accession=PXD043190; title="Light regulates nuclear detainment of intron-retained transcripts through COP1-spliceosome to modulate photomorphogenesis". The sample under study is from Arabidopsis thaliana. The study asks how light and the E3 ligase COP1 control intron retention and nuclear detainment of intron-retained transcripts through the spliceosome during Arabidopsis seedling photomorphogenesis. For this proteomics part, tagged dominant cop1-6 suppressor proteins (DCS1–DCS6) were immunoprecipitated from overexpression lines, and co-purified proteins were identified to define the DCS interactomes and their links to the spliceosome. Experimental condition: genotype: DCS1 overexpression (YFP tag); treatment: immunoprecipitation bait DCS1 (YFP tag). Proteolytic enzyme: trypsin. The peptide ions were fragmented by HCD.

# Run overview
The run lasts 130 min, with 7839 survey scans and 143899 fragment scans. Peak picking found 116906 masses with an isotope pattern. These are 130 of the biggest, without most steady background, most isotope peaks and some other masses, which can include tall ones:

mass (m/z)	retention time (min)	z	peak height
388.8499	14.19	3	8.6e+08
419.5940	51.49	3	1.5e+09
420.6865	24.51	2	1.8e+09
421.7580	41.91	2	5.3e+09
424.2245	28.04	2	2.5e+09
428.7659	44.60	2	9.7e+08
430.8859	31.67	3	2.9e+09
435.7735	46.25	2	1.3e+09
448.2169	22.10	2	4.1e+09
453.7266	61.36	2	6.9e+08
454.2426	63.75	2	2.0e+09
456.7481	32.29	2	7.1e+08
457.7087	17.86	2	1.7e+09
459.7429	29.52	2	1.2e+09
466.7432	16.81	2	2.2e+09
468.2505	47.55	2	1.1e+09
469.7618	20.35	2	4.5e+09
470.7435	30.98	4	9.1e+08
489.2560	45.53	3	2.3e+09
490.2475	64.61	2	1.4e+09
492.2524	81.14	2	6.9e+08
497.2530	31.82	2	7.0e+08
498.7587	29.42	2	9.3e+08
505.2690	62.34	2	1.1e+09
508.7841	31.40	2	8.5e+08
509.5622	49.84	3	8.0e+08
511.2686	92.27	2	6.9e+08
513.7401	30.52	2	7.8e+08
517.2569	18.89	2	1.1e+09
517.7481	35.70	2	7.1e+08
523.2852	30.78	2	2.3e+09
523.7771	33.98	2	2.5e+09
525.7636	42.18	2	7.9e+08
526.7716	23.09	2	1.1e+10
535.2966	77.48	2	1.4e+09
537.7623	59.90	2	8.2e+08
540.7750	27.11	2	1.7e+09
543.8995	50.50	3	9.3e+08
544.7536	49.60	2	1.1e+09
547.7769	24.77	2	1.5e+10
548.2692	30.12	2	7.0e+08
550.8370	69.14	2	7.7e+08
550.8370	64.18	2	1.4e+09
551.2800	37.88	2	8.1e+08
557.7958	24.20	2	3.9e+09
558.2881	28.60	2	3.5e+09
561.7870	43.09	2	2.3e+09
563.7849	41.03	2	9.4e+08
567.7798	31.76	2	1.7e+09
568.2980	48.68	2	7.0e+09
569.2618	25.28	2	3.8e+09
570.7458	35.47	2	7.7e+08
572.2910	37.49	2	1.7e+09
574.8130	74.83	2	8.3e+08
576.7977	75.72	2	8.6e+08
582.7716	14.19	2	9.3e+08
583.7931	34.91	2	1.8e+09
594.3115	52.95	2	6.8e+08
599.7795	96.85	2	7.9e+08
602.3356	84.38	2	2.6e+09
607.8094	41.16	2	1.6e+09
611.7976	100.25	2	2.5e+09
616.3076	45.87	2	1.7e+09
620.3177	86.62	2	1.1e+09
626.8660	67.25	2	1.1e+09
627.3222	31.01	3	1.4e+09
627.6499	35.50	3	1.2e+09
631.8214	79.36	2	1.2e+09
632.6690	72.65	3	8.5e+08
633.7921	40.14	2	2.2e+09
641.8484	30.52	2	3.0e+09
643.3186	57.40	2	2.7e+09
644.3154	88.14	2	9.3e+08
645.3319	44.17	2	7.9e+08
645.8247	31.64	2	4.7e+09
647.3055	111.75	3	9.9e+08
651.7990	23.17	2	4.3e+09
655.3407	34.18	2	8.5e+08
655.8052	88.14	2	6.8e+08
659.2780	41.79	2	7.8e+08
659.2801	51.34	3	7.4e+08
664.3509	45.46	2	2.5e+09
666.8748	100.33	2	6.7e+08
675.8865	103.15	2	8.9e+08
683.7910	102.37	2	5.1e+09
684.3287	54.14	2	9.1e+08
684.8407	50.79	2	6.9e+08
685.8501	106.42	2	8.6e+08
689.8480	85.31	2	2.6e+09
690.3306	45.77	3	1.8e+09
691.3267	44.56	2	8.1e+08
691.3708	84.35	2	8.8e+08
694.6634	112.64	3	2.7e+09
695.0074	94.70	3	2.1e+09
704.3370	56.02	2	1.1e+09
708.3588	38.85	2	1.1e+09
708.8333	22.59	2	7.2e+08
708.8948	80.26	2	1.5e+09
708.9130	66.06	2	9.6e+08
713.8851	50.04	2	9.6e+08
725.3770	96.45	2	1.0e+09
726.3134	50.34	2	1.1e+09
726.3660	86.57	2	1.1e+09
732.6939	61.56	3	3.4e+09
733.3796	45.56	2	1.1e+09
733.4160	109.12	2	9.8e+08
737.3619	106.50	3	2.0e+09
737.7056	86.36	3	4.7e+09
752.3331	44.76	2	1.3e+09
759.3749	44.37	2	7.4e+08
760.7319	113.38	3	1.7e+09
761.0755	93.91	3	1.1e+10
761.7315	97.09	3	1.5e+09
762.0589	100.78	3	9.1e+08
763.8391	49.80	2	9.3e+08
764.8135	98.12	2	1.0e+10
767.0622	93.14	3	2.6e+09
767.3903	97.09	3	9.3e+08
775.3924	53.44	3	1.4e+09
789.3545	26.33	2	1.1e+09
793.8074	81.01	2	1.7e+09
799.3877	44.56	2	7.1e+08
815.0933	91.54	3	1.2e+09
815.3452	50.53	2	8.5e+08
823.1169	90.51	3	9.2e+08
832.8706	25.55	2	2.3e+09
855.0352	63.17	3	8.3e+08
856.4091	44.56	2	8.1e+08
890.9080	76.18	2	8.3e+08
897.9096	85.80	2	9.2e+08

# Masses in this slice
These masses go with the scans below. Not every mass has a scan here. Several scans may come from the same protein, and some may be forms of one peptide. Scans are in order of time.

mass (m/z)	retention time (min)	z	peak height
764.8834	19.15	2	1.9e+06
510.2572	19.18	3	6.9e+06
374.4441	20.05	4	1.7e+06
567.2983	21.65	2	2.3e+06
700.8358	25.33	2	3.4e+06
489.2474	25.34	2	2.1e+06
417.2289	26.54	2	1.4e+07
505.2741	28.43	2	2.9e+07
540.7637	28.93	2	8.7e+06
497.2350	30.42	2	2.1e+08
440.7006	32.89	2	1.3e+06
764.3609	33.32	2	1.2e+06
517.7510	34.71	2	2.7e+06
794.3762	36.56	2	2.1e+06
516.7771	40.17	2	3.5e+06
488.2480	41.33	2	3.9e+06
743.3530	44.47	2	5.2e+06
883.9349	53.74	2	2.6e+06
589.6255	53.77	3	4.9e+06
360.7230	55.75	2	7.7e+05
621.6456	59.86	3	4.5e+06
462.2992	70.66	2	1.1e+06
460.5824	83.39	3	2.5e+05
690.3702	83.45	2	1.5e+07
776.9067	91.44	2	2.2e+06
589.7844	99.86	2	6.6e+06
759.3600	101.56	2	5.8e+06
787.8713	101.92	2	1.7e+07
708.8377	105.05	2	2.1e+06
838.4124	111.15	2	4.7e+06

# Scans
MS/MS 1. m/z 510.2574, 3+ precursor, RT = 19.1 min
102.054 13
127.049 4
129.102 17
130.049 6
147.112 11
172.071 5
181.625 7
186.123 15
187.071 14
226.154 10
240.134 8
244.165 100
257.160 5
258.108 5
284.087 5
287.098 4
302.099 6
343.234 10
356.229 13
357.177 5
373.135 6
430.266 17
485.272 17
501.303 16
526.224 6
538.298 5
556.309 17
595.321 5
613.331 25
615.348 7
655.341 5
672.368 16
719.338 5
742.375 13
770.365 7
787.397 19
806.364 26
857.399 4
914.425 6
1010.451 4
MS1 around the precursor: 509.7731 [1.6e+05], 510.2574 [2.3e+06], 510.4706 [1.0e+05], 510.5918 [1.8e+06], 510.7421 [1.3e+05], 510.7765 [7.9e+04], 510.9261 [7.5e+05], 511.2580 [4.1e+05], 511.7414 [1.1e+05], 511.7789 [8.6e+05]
Match: KQVEAGEDGNASVPK, probability 99%
Protein: Ras-related protein RABA1b (RABA1B, Q39222)
Assigned peaks: 147.11 -> y1, 244.17 -> y2, 343.23 -> y3, 430.27 -> y4, 501.30 -> y5, 615.35 -> y6, 672.37 -> y7, 787.40 -> y8, 257.16 -> b2, 356.23 -> b3, 485.27 -> b4, 556.31 -> b5, 613.33 -> b6, 742.38 -> b7, 857.40 -> b8, 914.43 -> b9, 129.10 -> y1-18, 226.15 -> y2-18, 655.34 -> y7-17, 770.37 -> y8-17, 240.13 -> b2-17, 538.30 -> b5-18, 595.32 -> b6-18, 1010.45 -> b10-18, 172.07 -> GN internal, 187.07 -> GE internal, 258.11 -> EAG internal, 284.09 -> GED-18 internal, 287.10 -> DGN internal, 302.10 -> GED internal, 357.18 -> QVE internal, 373.14 -> AGED internal, 102.05 -> E immonium

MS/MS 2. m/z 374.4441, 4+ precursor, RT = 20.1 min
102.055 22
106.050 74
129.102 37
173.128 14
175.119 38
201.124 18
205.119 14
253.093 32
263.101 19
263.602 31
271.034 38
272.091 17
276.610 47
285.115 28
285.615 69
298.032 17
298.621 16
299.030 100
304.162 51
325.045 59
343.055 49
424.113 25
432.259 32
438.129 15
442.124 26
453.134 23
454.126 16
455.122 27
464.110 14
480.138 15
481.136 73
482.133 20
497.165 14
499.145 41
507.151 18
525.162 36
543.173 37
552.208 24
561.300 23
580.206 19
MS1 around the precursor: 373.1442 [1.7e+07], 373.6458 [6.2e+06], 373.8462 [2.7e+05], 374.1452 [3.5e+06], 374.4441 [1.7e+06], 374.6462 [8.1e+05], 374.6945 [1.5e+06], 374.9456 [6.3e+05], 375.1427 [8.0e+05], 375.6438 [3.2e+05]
Match: DHKPDLEVEKER, probability 90%
Protein: Probable protein phosphatase 2C 21 (PPC4-2, O81716)
Assigned peaks: 175.12 -> y1, 304.16 -> y2, 432.26 -> y3, 561.30 -> y4, 253.09 -> b2, 102.06 -> E immonium

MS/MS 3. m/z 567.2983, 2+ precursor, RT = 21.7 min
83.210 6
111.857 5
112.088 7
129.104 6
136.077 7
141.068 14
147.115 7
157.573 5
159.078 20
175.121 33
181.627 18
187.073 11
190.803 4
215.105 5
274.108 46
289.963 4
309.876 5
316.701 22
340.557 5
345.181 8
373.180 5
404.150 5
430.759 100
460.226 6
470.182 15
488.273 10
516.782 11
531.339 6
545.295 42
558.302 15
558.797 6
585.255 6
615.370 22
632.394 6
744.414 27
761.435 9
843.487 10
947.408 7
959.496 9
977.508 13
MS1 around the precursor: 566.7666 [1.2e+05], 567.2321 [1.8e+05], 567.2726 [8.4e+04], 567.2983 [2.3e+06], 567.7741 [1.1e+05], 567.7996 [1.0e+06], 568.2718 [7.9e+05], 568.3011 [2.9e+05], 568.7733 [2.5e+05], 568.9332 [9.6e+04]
Match: TGDVETSLRR, probability 99%
Protein: Probable protein phosphatase 2C 21 (PPC4-2, O81716)
Assigned peaks: 175.12 -> y1, 531.34 -> y4, 632.39 -> y5, 316.70 -> y5^2, 761.44 -> y6, 430.76 -> y7^2, 488.27 -> y8^2, 516.78 -> y9^2, 159.08 -> b2, 274.11 -> b3, 373.18 -> b4, 959.50 -> b9, 615.37 -> y5-17, 744.41 -> y6-17, 843.49 -> y7-17, 141.07 -> b2-18, 585.26 -> b6-18, 345.18 -> a4, 558.30 -> p-18^2, 558.80 -> p-17^2, 215.11 -> DV internal, 112.09 -> R-17 immonium

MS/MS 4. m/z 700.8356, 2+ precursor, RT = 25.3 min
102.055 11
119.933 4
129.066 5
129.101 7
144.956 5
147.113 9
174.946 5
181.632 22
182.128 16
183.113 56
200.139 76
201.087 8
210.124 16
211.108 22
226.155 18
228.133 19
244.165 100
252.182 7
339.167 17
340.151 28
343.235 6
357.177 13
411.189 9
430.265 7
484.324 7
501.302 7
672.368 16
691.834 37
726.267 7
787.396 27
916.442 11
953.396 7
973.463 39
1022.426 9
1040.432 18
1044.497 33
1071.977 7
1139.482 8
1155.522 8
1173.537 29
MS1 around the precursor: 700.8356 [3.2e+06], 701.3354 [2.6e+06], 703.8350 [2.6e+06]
Against scan 1, the neutral mass is about 128.09 Da lighter. Shared peaks include scan 1's y1, y2, y3, y4, y5, y7 and y8. Moved by the same mass: that scan's b3 to 228.13 (b2 here), b4 to 357.18 (b3 here).
Match: QVEAGEDGNASVPK, probability 99%
Protein: Ras-related protein RABA1b (RABA1B, Q39222)
Assigned peaks: 147.11 -> y1, 244.17 -> y2, 343.24 -> y3, 430.27 -> y4, 501.30 -> y5, 672.37 -> y7, 787.40 -> y8, 916.44 -> y9, 973.46 -> y10, 1044.50 -> y11, 1173.54 -> y12, 228.13 -> b2, 357.18 -> b3, 129.10 -> y1-18, 226.16 -> y2-18, 1155.52 -> y12-18, 210.12 -> b2-18, 211.11 -> b2-17, 339.17 -> b3-18, 340.15 -> b3-17, 411.19 -> b4-17, 953.40 -> b10-18, 1040.43 -> b11-18, 1139.48 -> b12-18, 200.14 -> a2, 691.83 -> p-18^2, 129.07 -> AG internal, 201.09 -> EA internal, 102.06 -> E immonium

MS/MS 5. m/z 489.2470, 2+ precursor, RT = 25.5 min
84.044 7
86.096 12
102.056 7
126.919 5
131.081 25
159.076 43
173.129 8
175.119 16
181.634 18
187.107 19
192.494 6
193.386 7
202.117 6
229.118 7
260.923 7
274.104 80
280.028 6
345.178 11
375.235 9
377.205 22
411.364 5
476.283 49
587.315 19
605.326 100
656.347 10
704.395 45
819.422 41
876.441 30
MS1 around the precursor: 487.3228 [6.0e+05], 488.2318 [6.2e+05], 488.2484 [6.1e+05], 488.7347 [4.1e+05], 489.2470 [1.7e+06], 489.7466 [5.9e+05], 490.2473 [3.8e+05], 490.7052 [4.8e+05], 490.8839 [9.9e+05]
Compared with scan 3, the neutral mass is about 156.10 Da lighter. Recurring here: that scan's b2, b3 and y1. Moved by the same mass: scan 3's y4 to 375.24 (y3 here), y5 to 476.28 (y4 here), y6 to 605.33 (y5 here).
Match: TGDVETSLR, probability 99%
Protein: Probable protein phosphatase 2C 21 (PPC4-2, O81716)
Assigned peaks: 175.12 -> y1, 375.24 -> y3, 476.28 -> y4, 605.33 -> y5, 704.40 -> y6, 819.42 -> y7, 876.44 -> y8, 159.08 -> b2, 274.10 -> b3, 587.32 -> y5-18, 131.08 -> a2, 229.12 -> VE internal, 84.04 -> E-18 immonium, 86.10 -> L/I immonium, 102.06 -> E immonium

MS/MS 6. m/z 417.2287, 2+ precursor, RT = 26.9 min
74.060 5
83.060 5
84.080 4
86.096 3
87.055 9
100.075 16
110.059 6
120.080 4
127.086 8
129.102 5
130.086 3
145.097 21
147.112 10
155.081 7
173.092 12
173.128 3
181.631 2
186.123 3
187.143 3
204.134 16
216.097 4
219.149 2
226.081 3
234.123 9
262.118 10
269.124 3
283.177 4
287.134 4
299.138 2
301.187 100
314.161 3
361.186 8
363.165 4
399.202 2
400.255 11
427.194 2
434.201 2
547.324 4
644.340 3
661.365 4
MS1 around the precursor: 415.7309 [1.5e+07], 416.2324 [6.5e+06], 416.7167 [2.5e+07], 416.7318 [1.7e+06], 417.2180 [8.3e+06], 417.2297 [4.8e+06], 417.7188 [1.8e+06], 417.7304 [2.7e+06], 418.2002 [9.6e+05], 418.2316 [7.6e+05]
Match: ATNFVPGK, probability 99%
Protein: Chlorophyll a-b binding protein 1, chloroplastic (LHCB1.3, P04778) (or a close relative)
Assigned peaks: 147.11 -> y1, 204.13 -> y2, 301.19 -> y3, 400.26 -> y4, 547.32 -> y5, 661.37 -> y6, 173.09 -> b2, 287.13 -> b3, 434.20 -> b4, 129.10 -> y1-18, 130.09 -> y1-17, 186.12 -> y2-18, 283.18 -> y3-18, 644.34 -> y6-17, 155.08 -> b2-18, 269.12 -> b3-18, 145.10 -> a2, 216.10 -> TN internal, 234.12 -> NF-28 internal, 262.12 -> NF internal, 361.19 -> NFV internal, 363.17 -> TNF internal, 74.06 -> T immonium, 84.08 -> K-17 immonium, 87.06 -> N immonium, 120.08 -> F immonium

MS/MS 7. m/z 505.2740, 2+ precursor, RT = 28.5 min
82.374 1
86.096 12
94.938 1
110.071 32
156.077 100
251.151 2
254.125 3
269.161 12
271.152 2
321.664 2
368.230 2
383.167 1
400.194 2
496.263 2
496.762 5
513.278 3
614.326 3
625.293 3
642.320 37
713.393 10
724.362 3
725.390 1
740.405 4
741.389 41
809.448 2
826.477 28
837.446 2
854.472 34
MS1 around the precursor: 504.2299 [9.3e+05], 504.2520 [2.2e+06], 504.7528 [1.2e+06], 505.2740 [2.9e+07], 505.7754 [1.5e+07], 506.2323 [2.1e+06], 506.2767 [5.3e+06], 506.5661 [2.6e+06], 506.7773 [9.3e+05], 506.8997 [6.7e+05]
Match: NRELEVIH, probability 99%
Protein: Chlorophyll a-b binding protein 1, chloroplastic (LHCB1.3, P04778) (or a close relative)
Assigned peaks: 156.08 -> y1, 269.16 -> y2, 368.23 -> y3, 271.15 -> b2, 400.19 -> b3, 513.28 -> b4, 642.32 -> b5, 321.66 -> b5^2, 741.39 -> b6, 854.47 -> b7, 251.15 -> y2-18, 254.13 -> b2-17, 383.17 -> b3-17, 625.29 -> b5-17, 724.36 -> b6-17, 837.45 -> b7-17, 614.33 -> a5, 713.39 -> a6, 826.48 -> a7, 496.76 -> p-17^2, 86.10 -> L/I immonium, 110.07 -> H immonium

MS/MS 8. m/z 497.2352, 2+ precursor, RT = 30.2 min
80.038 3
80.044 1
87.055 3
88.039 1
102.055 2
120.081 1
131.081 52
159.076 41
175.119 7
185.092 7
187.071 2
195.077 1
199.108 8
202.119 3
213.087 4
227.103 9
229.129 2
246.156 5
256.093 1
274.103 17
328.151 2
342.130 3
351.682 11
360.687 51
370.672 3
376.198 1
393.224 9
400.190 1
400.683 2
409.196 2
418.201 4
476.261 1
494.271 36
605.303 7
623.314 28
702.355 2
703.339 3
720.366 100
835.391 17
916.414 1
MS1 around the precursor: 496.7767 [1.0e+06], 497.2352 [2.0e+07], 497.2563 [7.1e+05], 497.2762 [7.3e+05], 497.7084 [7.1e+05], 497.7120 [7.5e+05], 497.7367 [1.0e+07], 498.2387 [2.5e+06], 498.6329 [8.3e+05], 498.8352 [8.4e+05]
Match: SADPETFAR, probability 99%
Protein: Chlorophyll a-b binding protein 1, chloroplastic (LHCB1.3, P04778) (or a close relative)
Assigned peaks: 175.12 -> y1, 246.16 -> y2, 393.22 -> y3, 494.27 -> y4, 623.31 -> y5, 720.37 -> y6, 360.69 -> y6^2, 835.39 -> y7, 418.20 -> y7^2, 159.08 -> b2, 274.10 -> b3, 229.13 -> y2-17, 376.20 -> y3-17, 476.26 -> y4-18, 605.30 -> y5-18, 702.36 -> y6-18, 703.34 -> y6-17, 351.68 -> y6-18^2, 409.20 -> y7-18^2, 256.09 -> b3-18, 131.08 -> a2, 185.09 -> DP-28 internal, 187.07 -> AD internal, 199.11 -> PE-28 internal, 213.09 -> DP internal, 227.10 -> PE internal, 328.15 -> PET internal, 342.13 -> DPE internal, 88.04 -> D immonium, 102.06 -> E immonium, 120.08 -> F immonium

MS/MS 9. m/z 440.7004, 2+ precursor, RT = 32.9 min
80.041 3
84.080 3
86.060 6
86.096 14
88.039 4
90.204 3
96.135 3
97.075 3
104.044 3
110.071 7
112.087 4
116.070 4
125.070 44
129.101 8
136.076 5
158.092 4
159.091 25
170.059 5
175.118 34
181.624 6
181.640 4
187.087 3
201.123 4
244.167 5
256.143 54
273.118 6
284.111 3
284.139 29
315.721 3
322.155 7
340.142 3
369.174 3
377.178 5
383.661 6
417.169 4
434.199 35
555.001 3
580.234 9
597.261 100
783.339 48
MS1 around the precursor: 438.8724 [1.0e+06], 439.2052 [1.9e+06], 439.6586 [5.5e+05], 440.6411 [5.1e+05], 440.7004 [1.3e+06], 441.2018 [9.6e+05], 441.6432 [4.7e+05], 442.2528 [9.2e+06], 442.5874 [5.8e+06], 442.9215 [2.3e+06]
Match: PWYGSDR, probability 99%
Protein: Chlorophyll a-b binding protein 1, chloroplastic (LHCB1.3, P04778) (or a close relative)
Assigned peaks: 175.12 -> y1, 377.18 -> y3, 434.20 -> y4, 597.26 -> y5, 783.34 -> y6, 284.14 -> b2, 158.09 -> y1-17, 273.12 -> y2-17, 417.17 -> y4-17, 580.23 -> y5-17, 383.66 -> y6-17^2, 256.14 -> a2, 88.04 -> D immonium, 112.09 -> R-17 immonium, 136.08 -> Y immonium, 159.09 -> W immonium

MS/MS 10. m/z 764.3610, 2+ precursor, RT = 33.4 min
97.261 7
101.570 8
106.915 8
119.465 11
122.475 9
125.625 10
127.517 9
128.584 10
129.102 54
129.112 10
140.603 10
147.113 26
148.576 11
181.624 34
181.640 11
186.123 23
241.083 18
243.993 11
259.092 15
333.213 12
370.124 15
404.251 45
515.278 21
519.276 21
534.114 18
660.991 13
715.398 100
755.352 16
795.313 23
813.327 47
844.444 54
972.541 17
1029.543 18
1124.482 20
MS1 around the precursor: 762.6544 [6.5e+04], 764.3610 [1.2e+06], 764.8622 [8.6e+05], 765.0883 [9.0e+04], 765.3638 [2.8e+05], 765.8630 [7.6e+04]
Match: [-17.0265]-QEEEGKEPVDASVK, probability 99%
Protein: Nucleolar protein 56 (At1g56110, A0A178WNA8)
Assigned peaks: 147.11 -> y1, 333.21 -> y3, 404.25 -> y4, 519.28 -> y5, 715.40 -> y7, 844.44 -> y8, 972.54 -> y9, 515.28 -> y10^2, 241.08 -> b2, 370.12 -> b3, 813.33 -> b7, 1124.48 -> b10, 129.10 -> y1-18, 795.31 -> b7-18, 755.35 -> p-18^2, 186.12 -> GK internal, 259.09 -> EE internal

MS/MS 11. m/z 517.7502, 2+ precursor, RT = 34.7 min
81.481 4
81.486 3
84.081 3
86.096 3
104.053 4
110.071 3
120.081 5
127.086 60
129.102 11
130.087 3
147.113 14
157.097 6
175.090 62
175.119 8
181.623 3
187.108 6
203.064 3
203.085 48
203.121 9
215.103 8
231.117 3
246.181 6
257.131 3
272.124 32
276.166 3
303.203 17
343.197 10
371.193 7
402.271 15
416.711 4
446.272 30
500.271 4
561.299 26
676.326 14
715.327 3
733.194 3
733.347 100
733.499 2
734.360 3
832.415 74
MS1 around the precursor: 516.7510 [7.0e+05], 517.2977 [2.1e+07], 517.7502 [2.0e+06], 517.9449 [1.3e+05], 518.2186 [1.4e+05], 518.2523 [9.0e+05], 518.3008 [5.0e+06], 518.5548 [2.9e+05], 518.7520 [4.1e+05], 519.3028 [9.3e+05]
Match: AMVGDDGITR, probability 99%
Protein: C-terminal binding protein AN (AN, O23702)
Assigned peaks: 175.12 -> y1, 276.17 -> y2, 446.27 -> y4, 561.30 -> y5, 676.33 -> y6, 733.35 -> y7, 832.42 -> y8, 416.71 -> y8^2, 203.09 -> b2, 175.09 -> a2, 129.10 -> VG-28 internal, 157.10 -> VG internal, 203.12 -> MV-28 internal, 231.12 -> MV internal, 272.12 -> VGD internal, 86.10 -> L/I immonium, 104.05 -> M immonium

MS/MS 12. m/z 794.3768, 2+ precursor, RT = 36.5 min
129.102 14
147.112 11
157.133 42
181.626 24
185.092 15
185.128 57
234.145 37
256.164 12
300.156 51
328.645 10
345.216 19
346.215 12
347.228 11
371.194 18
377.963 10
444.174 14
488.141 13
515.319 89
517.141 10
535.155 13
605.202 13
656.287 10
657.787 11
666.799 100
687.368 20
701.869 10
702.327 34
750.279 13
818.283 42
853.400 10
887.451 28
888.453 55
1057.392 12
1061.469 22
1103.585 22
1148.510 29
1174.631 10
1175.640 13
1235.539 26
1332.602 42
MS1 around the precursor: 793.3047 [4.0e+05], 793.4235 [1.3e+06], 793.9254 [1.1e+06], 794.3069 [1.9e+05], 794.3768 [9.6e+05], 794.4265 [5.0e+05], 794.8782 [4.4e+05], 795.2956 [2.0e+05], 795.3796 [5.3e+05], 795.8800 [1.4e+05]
Match: AIAPSSGDSDGDPAISK, probability 99%
Protein: Phosphatidylinositol 4-kinase alpha 1 (PI4KA1, Q9SXA1)
Assigned peaks: 147.11 -> y1, 234.15 -> y2, 347.23 -> y3, 515.32 -> y5, 687.37 -> y7, 1061.47 -> y11, 1148.51 -> y12, 1235.54 -> y13, 1332.60 -> y14, 666.80 -> y14^2, 702.33 -> y15^2, 185.13 -> b2, 256.16 -> b3, 129.10 -> y1-18, 657.79 -> y14-18^2, 157.13 -> a2, 185.09 -> PS internal, 444.17 -> PSSGD internal

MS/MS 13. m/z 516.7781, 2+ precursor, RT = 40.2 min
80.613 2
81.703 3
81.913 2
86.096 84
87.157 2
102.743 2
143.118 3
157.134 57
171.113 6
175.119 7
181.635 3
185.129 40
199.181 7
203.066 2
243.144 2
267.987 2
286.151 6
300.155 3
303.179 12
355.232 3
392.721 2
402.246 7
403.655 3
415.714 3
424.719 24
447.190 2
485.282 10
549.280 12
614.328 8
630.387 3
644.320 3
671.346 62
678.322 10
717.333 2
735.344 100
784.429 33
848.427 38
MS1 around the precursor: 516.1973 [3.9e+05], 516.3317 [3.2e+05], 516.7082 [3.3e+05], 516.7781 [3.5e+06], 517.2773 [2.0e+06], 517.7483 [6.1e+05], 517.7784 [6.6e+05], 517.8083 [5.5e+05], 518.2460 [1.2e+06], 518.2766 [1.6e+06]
Match: ALIGEM[+15.9949]VGAR, probability 99%
Protein: Nucleolar protein 56 (At1g56110, A0A178WNA8)
Assigned peaks: 175.12 -> y1, 303.18 -> y3, 402.25 -> y4, 549.28 -> y5, 678.32 -> y6, 735.34 -> y7, 848.43 -> y8, 424.72 -> y8^2, 185.13 -> b2, 355.23 -> b4, 286.15 -> y3-17, 485.28 -> y5-64, 614.33 -> y6-64, 671.35 -> y7-64, 717.33 -> y7-18, 784.43 -> y8-64, 392.72 -> y8-64^2, 415.71 -> y8-18^2, 157.13 -> a2, 143.12 -> IG-28 internal, 171.11 -> IG internal, 300.16 -> IGE internal, 447.19 -> IGEM[+15.9949] internal, 86.10 -> L/I immonium

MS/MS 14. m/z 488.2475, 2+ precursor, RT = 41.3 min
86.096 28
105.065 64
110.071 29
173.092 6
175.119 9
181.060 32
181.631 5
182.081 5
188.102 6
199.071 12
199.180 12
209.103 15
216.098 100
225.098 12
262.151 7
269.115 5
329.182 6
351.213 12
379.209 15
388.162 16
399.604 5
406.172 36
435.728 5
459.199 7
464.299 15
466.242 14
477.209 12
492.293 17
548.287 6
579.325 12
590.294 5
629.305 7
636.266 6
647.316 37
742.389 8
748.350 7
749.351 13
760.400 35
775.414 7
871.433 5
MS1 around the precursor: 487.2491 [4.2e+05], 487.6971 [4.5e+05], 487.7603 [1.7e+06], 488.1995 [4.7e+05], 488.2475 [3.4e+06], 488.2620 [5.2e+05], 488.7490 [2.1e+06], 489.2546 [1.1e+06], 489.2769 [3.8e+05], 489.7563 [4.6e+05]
Match: SQLGLAHSY, probability 99%
Protein: Nucleolar protein 56 (At1g56110, A0A178WNA8)
Assigned peaks: 182.08 -> y1, 269.12 -> y2, 406.17 -> y3, 477.21 -> y4, 590.29 -> y5, 647.32 -> y6, 760.40 -> y7, 216.10 -> b2, 329.18 -> b3, 388.16 -> y3-18, 459.20 -> y4-18, 629.31 -> y6-18, 742.39 -> y7-18, 871.43 -> y8-17, 435.73 -> y8-18^2, 199.07 -> b2-17, 188.10 -> a2, 209.10 -> AH internal, 225.10 -> HS internal, 379.21 -> GLAH internal, 86.10 -> L/I immonium, 110.07 -> H immonium

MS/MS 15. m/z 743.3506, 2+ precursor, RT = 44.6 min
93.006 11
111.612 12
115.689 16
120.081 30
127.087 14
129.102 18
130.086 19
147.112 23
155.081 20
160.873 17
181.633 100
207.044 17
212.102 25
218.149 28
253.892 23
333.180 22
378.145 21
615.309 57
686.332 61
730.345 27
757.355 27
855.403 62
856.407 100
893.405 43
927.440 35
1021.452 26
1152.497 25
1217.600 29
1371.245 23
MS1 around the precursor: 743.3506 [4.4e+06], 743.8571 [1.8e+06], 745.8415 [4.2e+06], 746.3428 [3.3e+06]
Match: NPGPVQYDGPGADAK, probability 99%
Protein: Pyrophosphate--fructose 6-phosphate 1-phosphotransferase subunit alpha 2 (PFP-ALPHA2, Q9C9K3)
Assigned peaks: 147.11 -> y1, 218.15 -> y2, 333.18 -> y3, 615.31 -> y7, 730.35 -> y8, 893.41 -> y9, 1021.45 -> y10, 1217.60 -> y12, 686.33 -> y14^2, 212.10 -> b2, 129.10 -> y1-18, 130.09 -> y1-17

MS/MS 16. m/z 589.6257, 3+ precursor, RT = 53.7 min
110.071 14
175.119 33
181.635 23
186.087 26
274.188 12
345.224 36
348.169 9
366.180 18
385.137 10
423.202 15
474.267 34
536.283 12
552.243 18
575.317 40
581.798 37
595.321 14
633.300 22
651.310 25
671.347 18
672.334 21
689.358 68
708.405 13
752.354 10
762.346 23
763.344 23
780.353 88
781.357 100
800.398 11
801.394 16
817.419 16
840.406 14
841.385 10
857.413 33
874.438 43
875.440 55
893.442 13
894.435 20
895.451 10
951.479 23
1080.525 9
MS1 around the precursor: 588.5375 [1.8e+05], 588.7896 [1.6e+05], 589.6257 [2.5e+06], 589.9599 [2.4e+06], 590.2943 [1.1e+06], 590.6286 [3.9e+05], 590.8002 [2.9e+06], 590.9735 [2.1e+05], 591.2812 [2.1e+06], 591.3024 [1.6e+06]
Match: EVHGLDEIGQNTEAVR, probability 99%
Protein: Nucleolar protein 56 (At1g56110, A0A178WNA8)
Assigned peaks: 175.12 -> y1, 274.19 -> y2, 345.22 -> y3, 474.27 -> y4, 575.32 -> y5, 689.36 -> y6, 817.42 -> y7, 874.44 -> y8, 366.18 -> b3, 423.20 -> b4, 536.28 -> b5, 651.31 -> b6, 780.35 -> b7, 893.44 -> b8, 671.35 -> y6-18, 672.33 -> y6-17, 800.40 -> y7-17, 857.41 -> y8-17, 348.17 -> b3-18, 633.30 -> b6-18, 762.35 -> b7-18, 752.35 -> a7, 186.09 -> GQ internal, 110.07 -> H immonium

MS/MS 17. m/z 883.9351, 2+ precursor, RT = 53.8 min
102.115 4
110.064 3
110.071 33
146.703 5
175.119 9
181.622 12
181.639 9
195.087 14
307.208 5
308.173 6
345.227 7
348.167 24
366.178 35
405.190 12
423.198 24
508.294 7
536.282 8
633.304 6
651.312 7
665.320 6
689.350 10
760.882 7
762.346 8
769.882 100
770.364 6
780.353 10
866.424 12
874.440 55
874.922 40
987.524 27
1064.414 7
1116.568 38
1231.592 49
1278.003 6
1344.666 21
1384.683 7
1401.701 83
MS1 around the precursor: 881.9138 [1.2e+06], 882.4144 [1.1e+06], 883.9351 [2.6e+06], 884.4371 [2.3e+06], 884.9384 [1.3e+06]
The same neutral mass as scan 16, at another charge and at about the same time. Shared peaks include scan 16's b4, b5, b6, b7, y1, y3, y6 and y8.
Match: EVHGLDEIGQNTEAVR, probability 99%
Protein: Nucleolar protein 56 (At1g56110, A0A178WNA8)
Assigned peaks: 175.12 -> y1, 345.23 -> y3, 689.35 -> y6, 874.44 -> y8, 987.52 -> y9, 1116.57 -> y10, 1231.59 -> y11, 1344.67 -> y12, 1401.70 -> y13, 769.88 -> y14^2, 366.18 -> b3, 423.20 -> b4, 536.28 -> b5, 651.31 -> b6, 780.35 -> b7, 1384.68 -> y13-17, 760.88 -> y14-18^2, 348.17 -> b3-18, 405.19 -> b4-18, 633.30 -> b6-18, 762.35 -> b7-18, 874.92 -> p-18^2, 195.09 -> HG internal, 308.17 -> HGL internal, 110.07 -> H immonium

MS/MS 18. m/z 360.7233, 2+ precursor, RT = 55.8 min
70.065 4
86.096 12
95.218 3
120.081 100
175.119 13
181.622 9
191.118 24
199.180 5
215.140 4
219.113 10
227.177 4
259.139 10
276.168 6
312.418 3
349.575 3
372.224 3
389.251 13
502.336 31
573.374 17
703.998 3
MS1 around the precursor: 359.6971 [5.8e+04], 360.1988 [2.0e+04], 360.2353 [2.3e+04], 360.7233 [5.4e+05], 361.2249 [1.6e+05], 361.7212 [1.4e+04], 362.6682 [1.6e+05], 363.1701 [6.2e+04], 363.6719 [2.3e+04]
Match: unknown

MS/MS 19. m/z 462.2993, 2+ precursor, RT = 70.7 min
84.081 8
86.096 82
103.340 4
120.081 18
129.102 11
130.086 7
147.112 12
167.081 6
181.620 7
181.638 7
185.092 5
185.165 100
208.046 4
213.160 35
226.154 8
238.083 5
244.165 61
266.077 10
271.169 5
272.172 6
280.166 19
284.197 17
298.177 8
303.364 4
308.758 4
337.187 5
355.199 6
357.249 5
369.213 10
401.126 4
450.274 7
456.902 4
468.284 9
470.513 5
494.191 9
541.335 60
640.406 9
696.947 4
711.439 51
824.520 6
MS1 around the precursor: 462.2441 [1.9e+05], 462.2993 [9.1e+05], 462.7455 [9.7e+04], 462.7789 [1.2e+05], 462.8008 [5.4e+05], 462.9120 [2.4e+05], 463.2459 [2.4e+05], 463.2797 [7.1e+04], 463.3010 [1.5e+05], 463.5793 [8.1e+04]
Match: VIAVPSLPK, probability 99%
Protein: Bifunctional riboflavin kinase/FMN phosphatase (FHY, Q84MD8)
Assigned peaks: 147.11 -> y1, 244.17 -> y2, 357.25 -> y3, 541.34 -> y5, 271.17 -> y5^2, 640.41 -> y6, 711.44 -> y7, 824.52 -> y8, 213.16 -> b2, 284.20 -> b3, 129.10 -> y1-18, 130.09 -> y1-17, 226.15 -> y2-18, 185.17 -> a2, 167.08 -> PS-18 internal, 185.09 -> PS internal, 280.17 -> PSL-18 internal, 298.18 -> PSL internal, 355.20 -> AVPS internal, 84.08 -> K-17 immonium, 86.10 -> L/I immonium

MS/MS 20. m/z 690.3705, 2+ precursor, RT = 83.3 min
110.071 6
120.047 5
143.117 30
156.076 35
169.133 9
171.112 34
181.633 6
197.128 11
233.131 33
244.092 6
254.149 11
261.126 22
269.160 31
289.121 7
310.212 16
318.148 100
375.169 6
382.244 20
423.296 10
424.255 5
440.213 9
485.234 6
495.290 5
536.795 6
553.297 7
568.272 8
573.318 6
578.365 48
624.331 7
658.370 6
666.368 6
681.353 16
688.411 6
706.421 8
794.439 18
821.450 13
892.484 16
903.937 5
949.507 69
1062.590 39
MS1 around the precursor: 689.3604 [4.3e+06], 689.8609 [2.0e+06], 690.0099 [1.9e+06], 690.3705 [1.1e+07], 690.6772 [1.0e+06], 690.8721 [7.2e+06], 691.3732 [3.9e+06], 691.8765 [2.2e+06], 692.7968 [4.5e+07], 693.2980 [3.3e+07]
Match: GLM[+15.9949]LGVEFVKDR, probability 90%
Protein: Alanine--glyoxylate aminotransferase 2 homolog 3, mitochondrial (At3g08860, Q9SR86)
Assigned peaks: 892.48 -> y7, 949.51 -> y8, 1062.59 -> y9, 171.11 -> b2, 318.15 -> b3, 254.15 -> b3-64, 424.26 -> b5-64, 536.80 -> b10-18^2, 143.12 -> a2, 658.37 -> p-64^2, 233.13 -> LM[+15.9949]-28 internal, 261.13 -> LM[+15.9949] internal

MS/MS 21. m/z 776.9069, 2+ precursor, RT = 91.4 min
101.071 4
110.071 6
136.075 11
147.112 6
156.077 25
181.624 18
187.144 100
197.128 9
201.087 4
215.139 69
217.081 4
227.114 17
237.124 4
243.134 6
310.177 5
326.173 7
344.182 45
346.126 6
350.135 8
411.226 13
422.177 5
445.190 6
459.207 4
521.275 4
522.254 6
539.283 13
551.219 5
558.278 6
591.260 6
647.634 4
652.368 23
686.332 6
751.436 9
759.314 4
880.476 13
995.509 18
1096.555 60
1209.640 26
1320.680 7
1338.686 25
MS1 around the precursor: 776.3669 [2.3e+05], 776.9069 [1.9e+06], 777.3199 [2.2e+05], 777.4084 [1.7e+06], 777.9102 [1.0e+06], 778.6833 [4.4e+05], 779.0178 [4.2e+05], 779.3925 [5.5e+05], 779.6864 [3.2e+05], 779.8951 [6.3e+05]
Match: TLEITDEVLQTYK, probability 95%
Protein: Pyrophosphate--fructose 6-phosphate 1-phosphotransferase subunit alpha 2 (PFP-ALPHA2, Q9C9K3)
Assigned peaks: 147.11 -> y1, 310.18 -> y2, 411.23 -> y3, 539.28 -> y4, 652.37 -> y5, 751.44 -> y6, 880.48 -> y7, 995.51 -> y8, 1096.56 -> y9, 1209.64 -> y10, 1338.69 -> y11, 215.14 -> b2, 344.18 -> b3, 521.28 -> y4-18, 522.25 -> y4-17, 1320.68 -> y11-18, 197.13 -> b2-18, 326.17 -> b3-18, 187.14 -> a2, 217.08 -> TD internal, 243.13 -> LE internal, 346.13 -> TDE internal, 459.21 -> EITD internal, 101.07 -> Q immonium, 136.08 -> Y immonium

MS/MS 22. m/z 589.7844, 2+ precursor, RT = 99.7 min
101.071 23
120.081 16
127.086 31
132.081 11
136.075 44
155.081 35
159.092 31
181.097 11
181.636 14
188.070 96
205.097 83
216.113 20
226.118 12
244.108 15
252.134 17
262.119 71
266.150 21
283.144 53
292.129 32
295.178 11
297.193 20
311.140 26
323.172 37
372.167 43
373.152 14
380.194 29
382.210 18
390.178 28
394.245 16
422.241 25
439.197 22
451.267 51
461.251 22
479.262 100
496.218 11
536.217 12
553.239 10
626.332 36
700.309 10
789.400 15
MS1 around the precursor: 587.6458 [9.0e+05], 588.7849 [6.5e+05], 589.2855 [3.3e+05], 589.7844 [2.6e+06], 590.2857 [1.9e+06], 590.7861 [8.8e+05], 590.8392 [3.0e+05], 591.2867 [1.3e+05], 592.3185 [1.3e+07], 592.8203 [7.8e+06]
Match: FGEAVWVQGW, probability 75%
Protein: a variant or close relative of Chlorophyll a-b binding protein 1, chloroplastic (LHCB1.3, P04778), if the peptide is right
Assigned peaks: 262.12 -> y2, 390.18 -> y3, 205.10 -> b2, 789.40 -> b7, 244.11 -> y2-18, 372.17 -> y3-18, 373.15 -> y3-17, 101.07 -> Q immonium, 120.08 -> F immonium, 159.09 -> W immonium

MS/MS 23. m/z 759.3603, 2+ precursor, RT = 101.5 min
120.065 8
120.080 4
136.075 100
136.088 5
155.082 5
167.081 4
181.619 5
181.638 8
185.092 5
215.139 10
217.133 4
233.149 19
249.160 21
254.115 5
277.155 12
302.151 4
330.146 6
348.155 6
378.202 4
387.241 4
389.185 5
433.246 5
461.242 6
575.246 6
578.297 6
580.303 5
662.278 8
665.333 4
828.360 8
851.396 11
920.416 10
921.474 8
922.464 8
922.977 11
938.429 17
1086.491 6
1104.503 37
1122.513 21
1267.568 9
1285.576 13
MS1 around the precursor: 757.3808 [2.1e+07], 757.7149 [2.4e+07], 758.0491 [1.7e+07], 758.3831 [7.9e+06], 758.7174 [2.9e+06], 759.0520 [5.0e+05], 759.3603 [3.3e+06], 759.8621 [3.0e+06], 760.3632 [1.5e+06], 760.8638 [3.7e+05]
Match: YLGPFSGESPSYLT, probability 99%
Protein: Chlorophyll a-b binding protein 1, chloroplastic (LHCB1.3, P04778) (or a close relative)
Assigned peaks: 120.07 -> y1, 233.15 -> y2, 580.30 -> y5, 277.16 -> b2, 578.30 -> b5, 665.33 -> b6, 851.40 -> b8, 938.43 -> b9, 1122.51 -> b11, 1285.58 -> b12, 215.14 -> y2-18, 378.20 -> y3-18, 920.42 -> b9-18, 1104.50 -> b11-18, 1267.57 -> b12-18, 249.16 -> a2, 155.08 -> GP internal, 167.08 -> SP-18 internal, 185.09 -> SP internal, 302.15 -> GPF internal, 330.15 -> PSY-18 internal, 348.16 -> PSY internal, 389.19 -> GPFS internal, 461.24 -> PSYL internal, 120.08 -> F immonium, 136.08 -> Y immonium

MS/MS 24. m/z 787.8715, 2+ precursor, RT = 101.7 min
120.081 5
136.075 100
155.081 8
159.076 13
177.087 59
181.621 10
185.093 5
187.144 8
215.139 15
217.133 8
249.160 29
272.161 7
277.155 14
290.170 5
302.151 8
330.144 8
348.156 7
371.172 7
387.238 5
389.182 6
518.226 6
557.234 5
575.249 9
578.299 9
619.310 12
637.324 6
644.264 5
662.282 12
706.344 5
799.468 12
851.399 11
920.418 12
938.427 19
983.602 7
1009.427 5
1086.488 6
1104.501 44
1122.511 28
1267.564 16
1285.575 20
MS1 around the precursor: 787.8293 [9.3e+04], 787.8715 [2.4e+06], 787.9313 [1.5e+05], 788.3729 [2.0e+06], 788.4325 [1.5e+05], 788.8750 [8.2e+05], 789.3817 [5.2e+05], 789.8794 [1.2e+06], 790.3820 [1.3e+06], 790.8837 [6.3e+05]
Compared with scan 23, the neutral mass is about 57.02 Da heavier. The peaks in common include scan 23's b2, b5, b8, b9, b11 and b12. Moved by the same mass: that scan's y1 to 177.09 (y2 here), y2 to 290.17 (y3 here), y5 to 637.32 (y6 here).
Match: YLGPFSGESPSYLTG, probability 99%
Protein: Chlorophyll a-b binding protein 1, chloroplastic (LHCB1.3, P04778) (or a close relative)
Assigned peaks: 177.09 -> y2, 290.17 -> y3, 637.32 -> y6, 277.16 -> b2, 578.30 -> b5, 851.40 -> b8, 938.43 -> b9, 1122.51 -> b11, 1285.58 -> b12, 159.08 -> y2-18, 272.16 -> y3-18, 619.31 -> y6-18, 706.34 -> y7-18, 920.42 -> b9-18, 1104.50 -> b11-18, 1267.56 -> b12-18, 249.16 -> a2, 155.08 -> GP internal, 185.09 -> SP internal, 187.14 -> LT-28 internal, 215.14 -> LT internal, 302.15 -> GPF internal, 330.14 -> PSY-18 internal, 348.16 -> PSY internal, 389.18 -> GPFS internal, 518.23 -> PFSGE internal, 120.08 -> F immonium, 136.08 -> Y immonium

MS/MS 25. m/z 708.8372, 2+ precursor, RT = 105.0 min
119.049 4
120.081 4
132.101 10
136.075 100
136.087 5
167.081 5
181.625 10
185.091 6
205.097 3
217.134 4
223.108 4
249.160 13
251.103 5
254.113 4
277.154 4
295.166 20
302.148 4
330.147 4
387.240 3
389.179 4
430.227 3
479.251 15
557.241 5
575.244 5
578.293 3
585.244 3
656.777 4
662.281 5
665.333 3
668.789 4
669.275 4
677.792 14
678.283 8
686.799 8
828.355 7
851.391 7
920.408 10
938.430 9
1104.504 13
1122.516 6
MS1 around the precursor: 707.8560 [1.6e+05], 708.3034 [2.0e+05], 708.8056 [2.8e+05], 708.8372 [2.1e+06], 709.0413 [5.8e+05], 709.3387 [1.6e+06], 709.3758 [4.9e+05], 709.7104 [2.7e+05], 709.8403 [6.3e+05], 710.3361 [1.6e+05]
Against scan 23, this peptide measures about 101.05 Da lighter. Recurring here: that scan's b2, b5, b6, b8, b9 and b11. Moved by the same mass: that scan's y2 to 132.10 (y1 here), y5 to 479.25 (y4 here).
Match: YLGPFSGESPSYL, probability 99%
Protein: Chlorophyll a-b binding protein 1, chloroplastic (LHCB1.3, P04778) (or a close relative)
Assigned peaks: 132.10 -> y1, 295.17 -> y2, 479.25 -> y4, 277.15 -> b2, 578.29 -> b5, 665.33 -> b6, 851.39 -> b8, 938.43 -> b9, 1122.52 -> b11, 920.41 -> b9-18, 1104.50 -> b11-18, 249.16 -> a2, 167.08 -> SP-18 internal, 185.09 -> SP internal, 223.11 -> SY-28 internal, 251.10 -> SY internal, 302.15 -> GPF internal, 389.18 -> GPFS internal, 120.08 -> F immonium, 136.08 -> Y immonium

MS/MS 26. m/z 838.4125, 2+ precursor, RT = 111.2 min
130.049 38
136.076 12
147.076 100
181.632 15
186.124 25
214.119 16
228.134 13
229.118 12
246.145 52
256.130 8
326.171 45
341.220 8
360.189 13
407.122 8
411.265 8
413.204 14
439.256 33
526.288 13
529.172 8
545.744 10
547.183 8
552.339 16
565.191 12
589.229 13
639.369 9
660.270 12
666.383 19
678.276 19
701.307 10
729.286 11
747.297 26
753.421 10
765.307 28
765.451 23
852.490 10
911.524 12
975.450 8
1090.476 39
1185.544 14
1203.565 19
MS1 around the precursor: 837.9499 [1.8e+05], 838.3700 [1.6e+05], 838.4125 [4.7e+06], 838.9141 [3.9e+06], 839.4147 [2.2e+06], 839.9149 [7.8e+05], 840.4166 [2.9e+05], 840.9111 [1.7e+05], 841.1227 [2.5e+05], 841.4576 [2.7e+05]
Match: ASM[+15.9949]GSDLSPLDLINVQ, probability 99%
Protein: Nucleolar protein 56 (At1g56110, A0A178WNA8)
Assigned peaks: 147.08 -> y1, 246.15 -> y2, 360.19 -> y3, 911.52 -> y8, 565.19 -> b6, 678.28 -> b7, 765.31 -> b8, 975.45 -> b10, 1090.48 -> b11, 1203.57 -> b12, 130.05 -> y1-17, 228.13 -> y2-18, 229.12 -> y2-17, 547.18 -> b6-18, 660.27 -> b7-18, 701.31 -> b8-64, 747.30 -> b8-18, 1185.54 -> b12-18, 186.12 -> NV-28 internal, 214.12 -> NV internal, 326.17 -> PLD internal, 341.22 -> LIN internal, 407.12 -> M[+15.9949]GSD internal, 413.20 -> DLSP internal, 439.26 -> PLDL internal, 552.34 -> PLDLI internal, 666.38 -> PLDLIN internal

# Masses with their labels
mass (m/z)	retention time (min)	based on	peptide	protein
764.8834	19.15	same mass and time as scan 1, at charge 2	KQVEAGEDGNASVPK	RABA1B
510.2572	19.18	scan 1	KQVEAGEDGNASVPK	RABA1B
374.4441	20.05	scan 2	DHKPDLEVEKER	PPC4-2
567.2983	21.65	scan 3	TGDVETSLRR	PPC4-2
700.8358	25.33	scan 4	QVEAGEDGNASVPK	RABA1B
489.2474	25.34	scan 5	TGDVETSLR	PPC4-2
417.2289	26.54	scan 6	ATNFVPGK	LHCB1.3 (or a close relative)
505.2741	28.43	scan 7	NRELEVIH	LHCB1.3 (or a close relative)
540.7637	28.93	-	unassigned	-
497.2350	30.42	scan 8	SADPETFAR	LHCB1.3 (or a close relative)
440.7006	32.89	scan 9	PWYGSDR	LHCB1.3 (or a close relative)
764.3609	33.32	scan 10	[-17.0265]-QEEEGKEPVDASVK	Nucleolar protein 56 (A0A178WNA8)
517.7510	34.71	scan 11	AMVGDDGITR	AN
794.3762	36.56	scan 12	AIAPSSGDSDGDPAISK	PI4KA1
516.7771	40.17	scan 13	ALIGEM[+15.9949]VGAR	Nucleolar protein 56 (A0A178WNA8)
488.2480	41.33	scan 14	SQLGLAHSY	Nucleolar protein 56 (A0A178WNA8)
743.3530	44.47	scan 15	NPGPVQYDGPGADAK	PFP-ALPHA2
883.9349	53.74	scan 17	EVHGLDEIGQNTEAVR	Nucleolar protein 56 (A0A178WNA8)
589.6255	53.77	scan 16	EVHGLDEIGQNTEAVR	Nucleolar protein 56 (A0A178WNA8)
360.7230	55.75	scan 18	unassigned	-
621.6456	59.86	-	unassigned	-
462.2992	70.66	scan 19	VIAVPSLPK	FHY
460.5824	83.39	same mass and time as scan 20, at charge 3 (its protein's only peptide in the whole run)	GLM[+15.9949]LGVEFVKDR	At3g08860 (rests on one peptide)
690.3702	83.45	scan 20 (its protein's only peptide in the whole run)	GLM[+15.9949]LGVEFVKDR	At3g08860 (rests on one peptide)
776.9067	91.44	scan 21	TLEITDEVLQTYK	PFP-ALPHA2
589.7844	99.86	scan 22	FGEAVWVQGW (uncertain)	a variant or close relative of LHCB1.3, if the peptide is right
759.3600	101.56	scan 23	YLGPFSGESPSYLT	LHCB1.3 (or a close relative)
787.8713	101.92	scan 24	YLGPFSGESPSYLTG	LHCB1.3 (or a close relative)
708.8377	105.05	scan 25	YLGPFSGESPSYL	LHCB1.3 (or a close relative)
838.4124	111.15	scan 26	ASM[+15.9949]GSDLSPLDLINVQ	Nucleolar protein 56 (A0A178WNA8)

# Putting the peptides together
- Scans 1 and 4: 2 peptides of Ras-related protein RABA1b (RABA1B, Q39222). These scans cover residues 181-195 of its 216 residues.
- Scans 2, 3 and 5: 3 peptides of Probable protein phosphatase 2C 21 (PPC4-2, O81716). These scans cover residues 84-93 and 197-208 of its 355 residues.
- Scans 6, 7, 8, 9, 23, 24 and 25: 7 peptides of Chlorophyll a-b binding protein 1, chloroplastic (LHCB1.3, P04778). These scans cover residues 49-55, 58-72, 86-102 and 260-267 of its 267 residues. Each could also come from a close relative. Scan 22 may belong here too.
- Scans 10, 13, 14, 16, 17 and 26: 5 peptides of Nucleolar protein 56 (At1g56110, A0A178WNA8). These scans cover residues 17-32, 147-155, 253-268, 301-310 and 433-446 of its 522 residues.
- Scans 15 and 21: 2 peptides of Pyrophosphate--fructose 6-phosphate 1-phosphotransferase subunit alpha 2 (PFP-ALPHA2, Q9C9K3). These scans cover residues 136-148 and 537-551 of its 617 residues.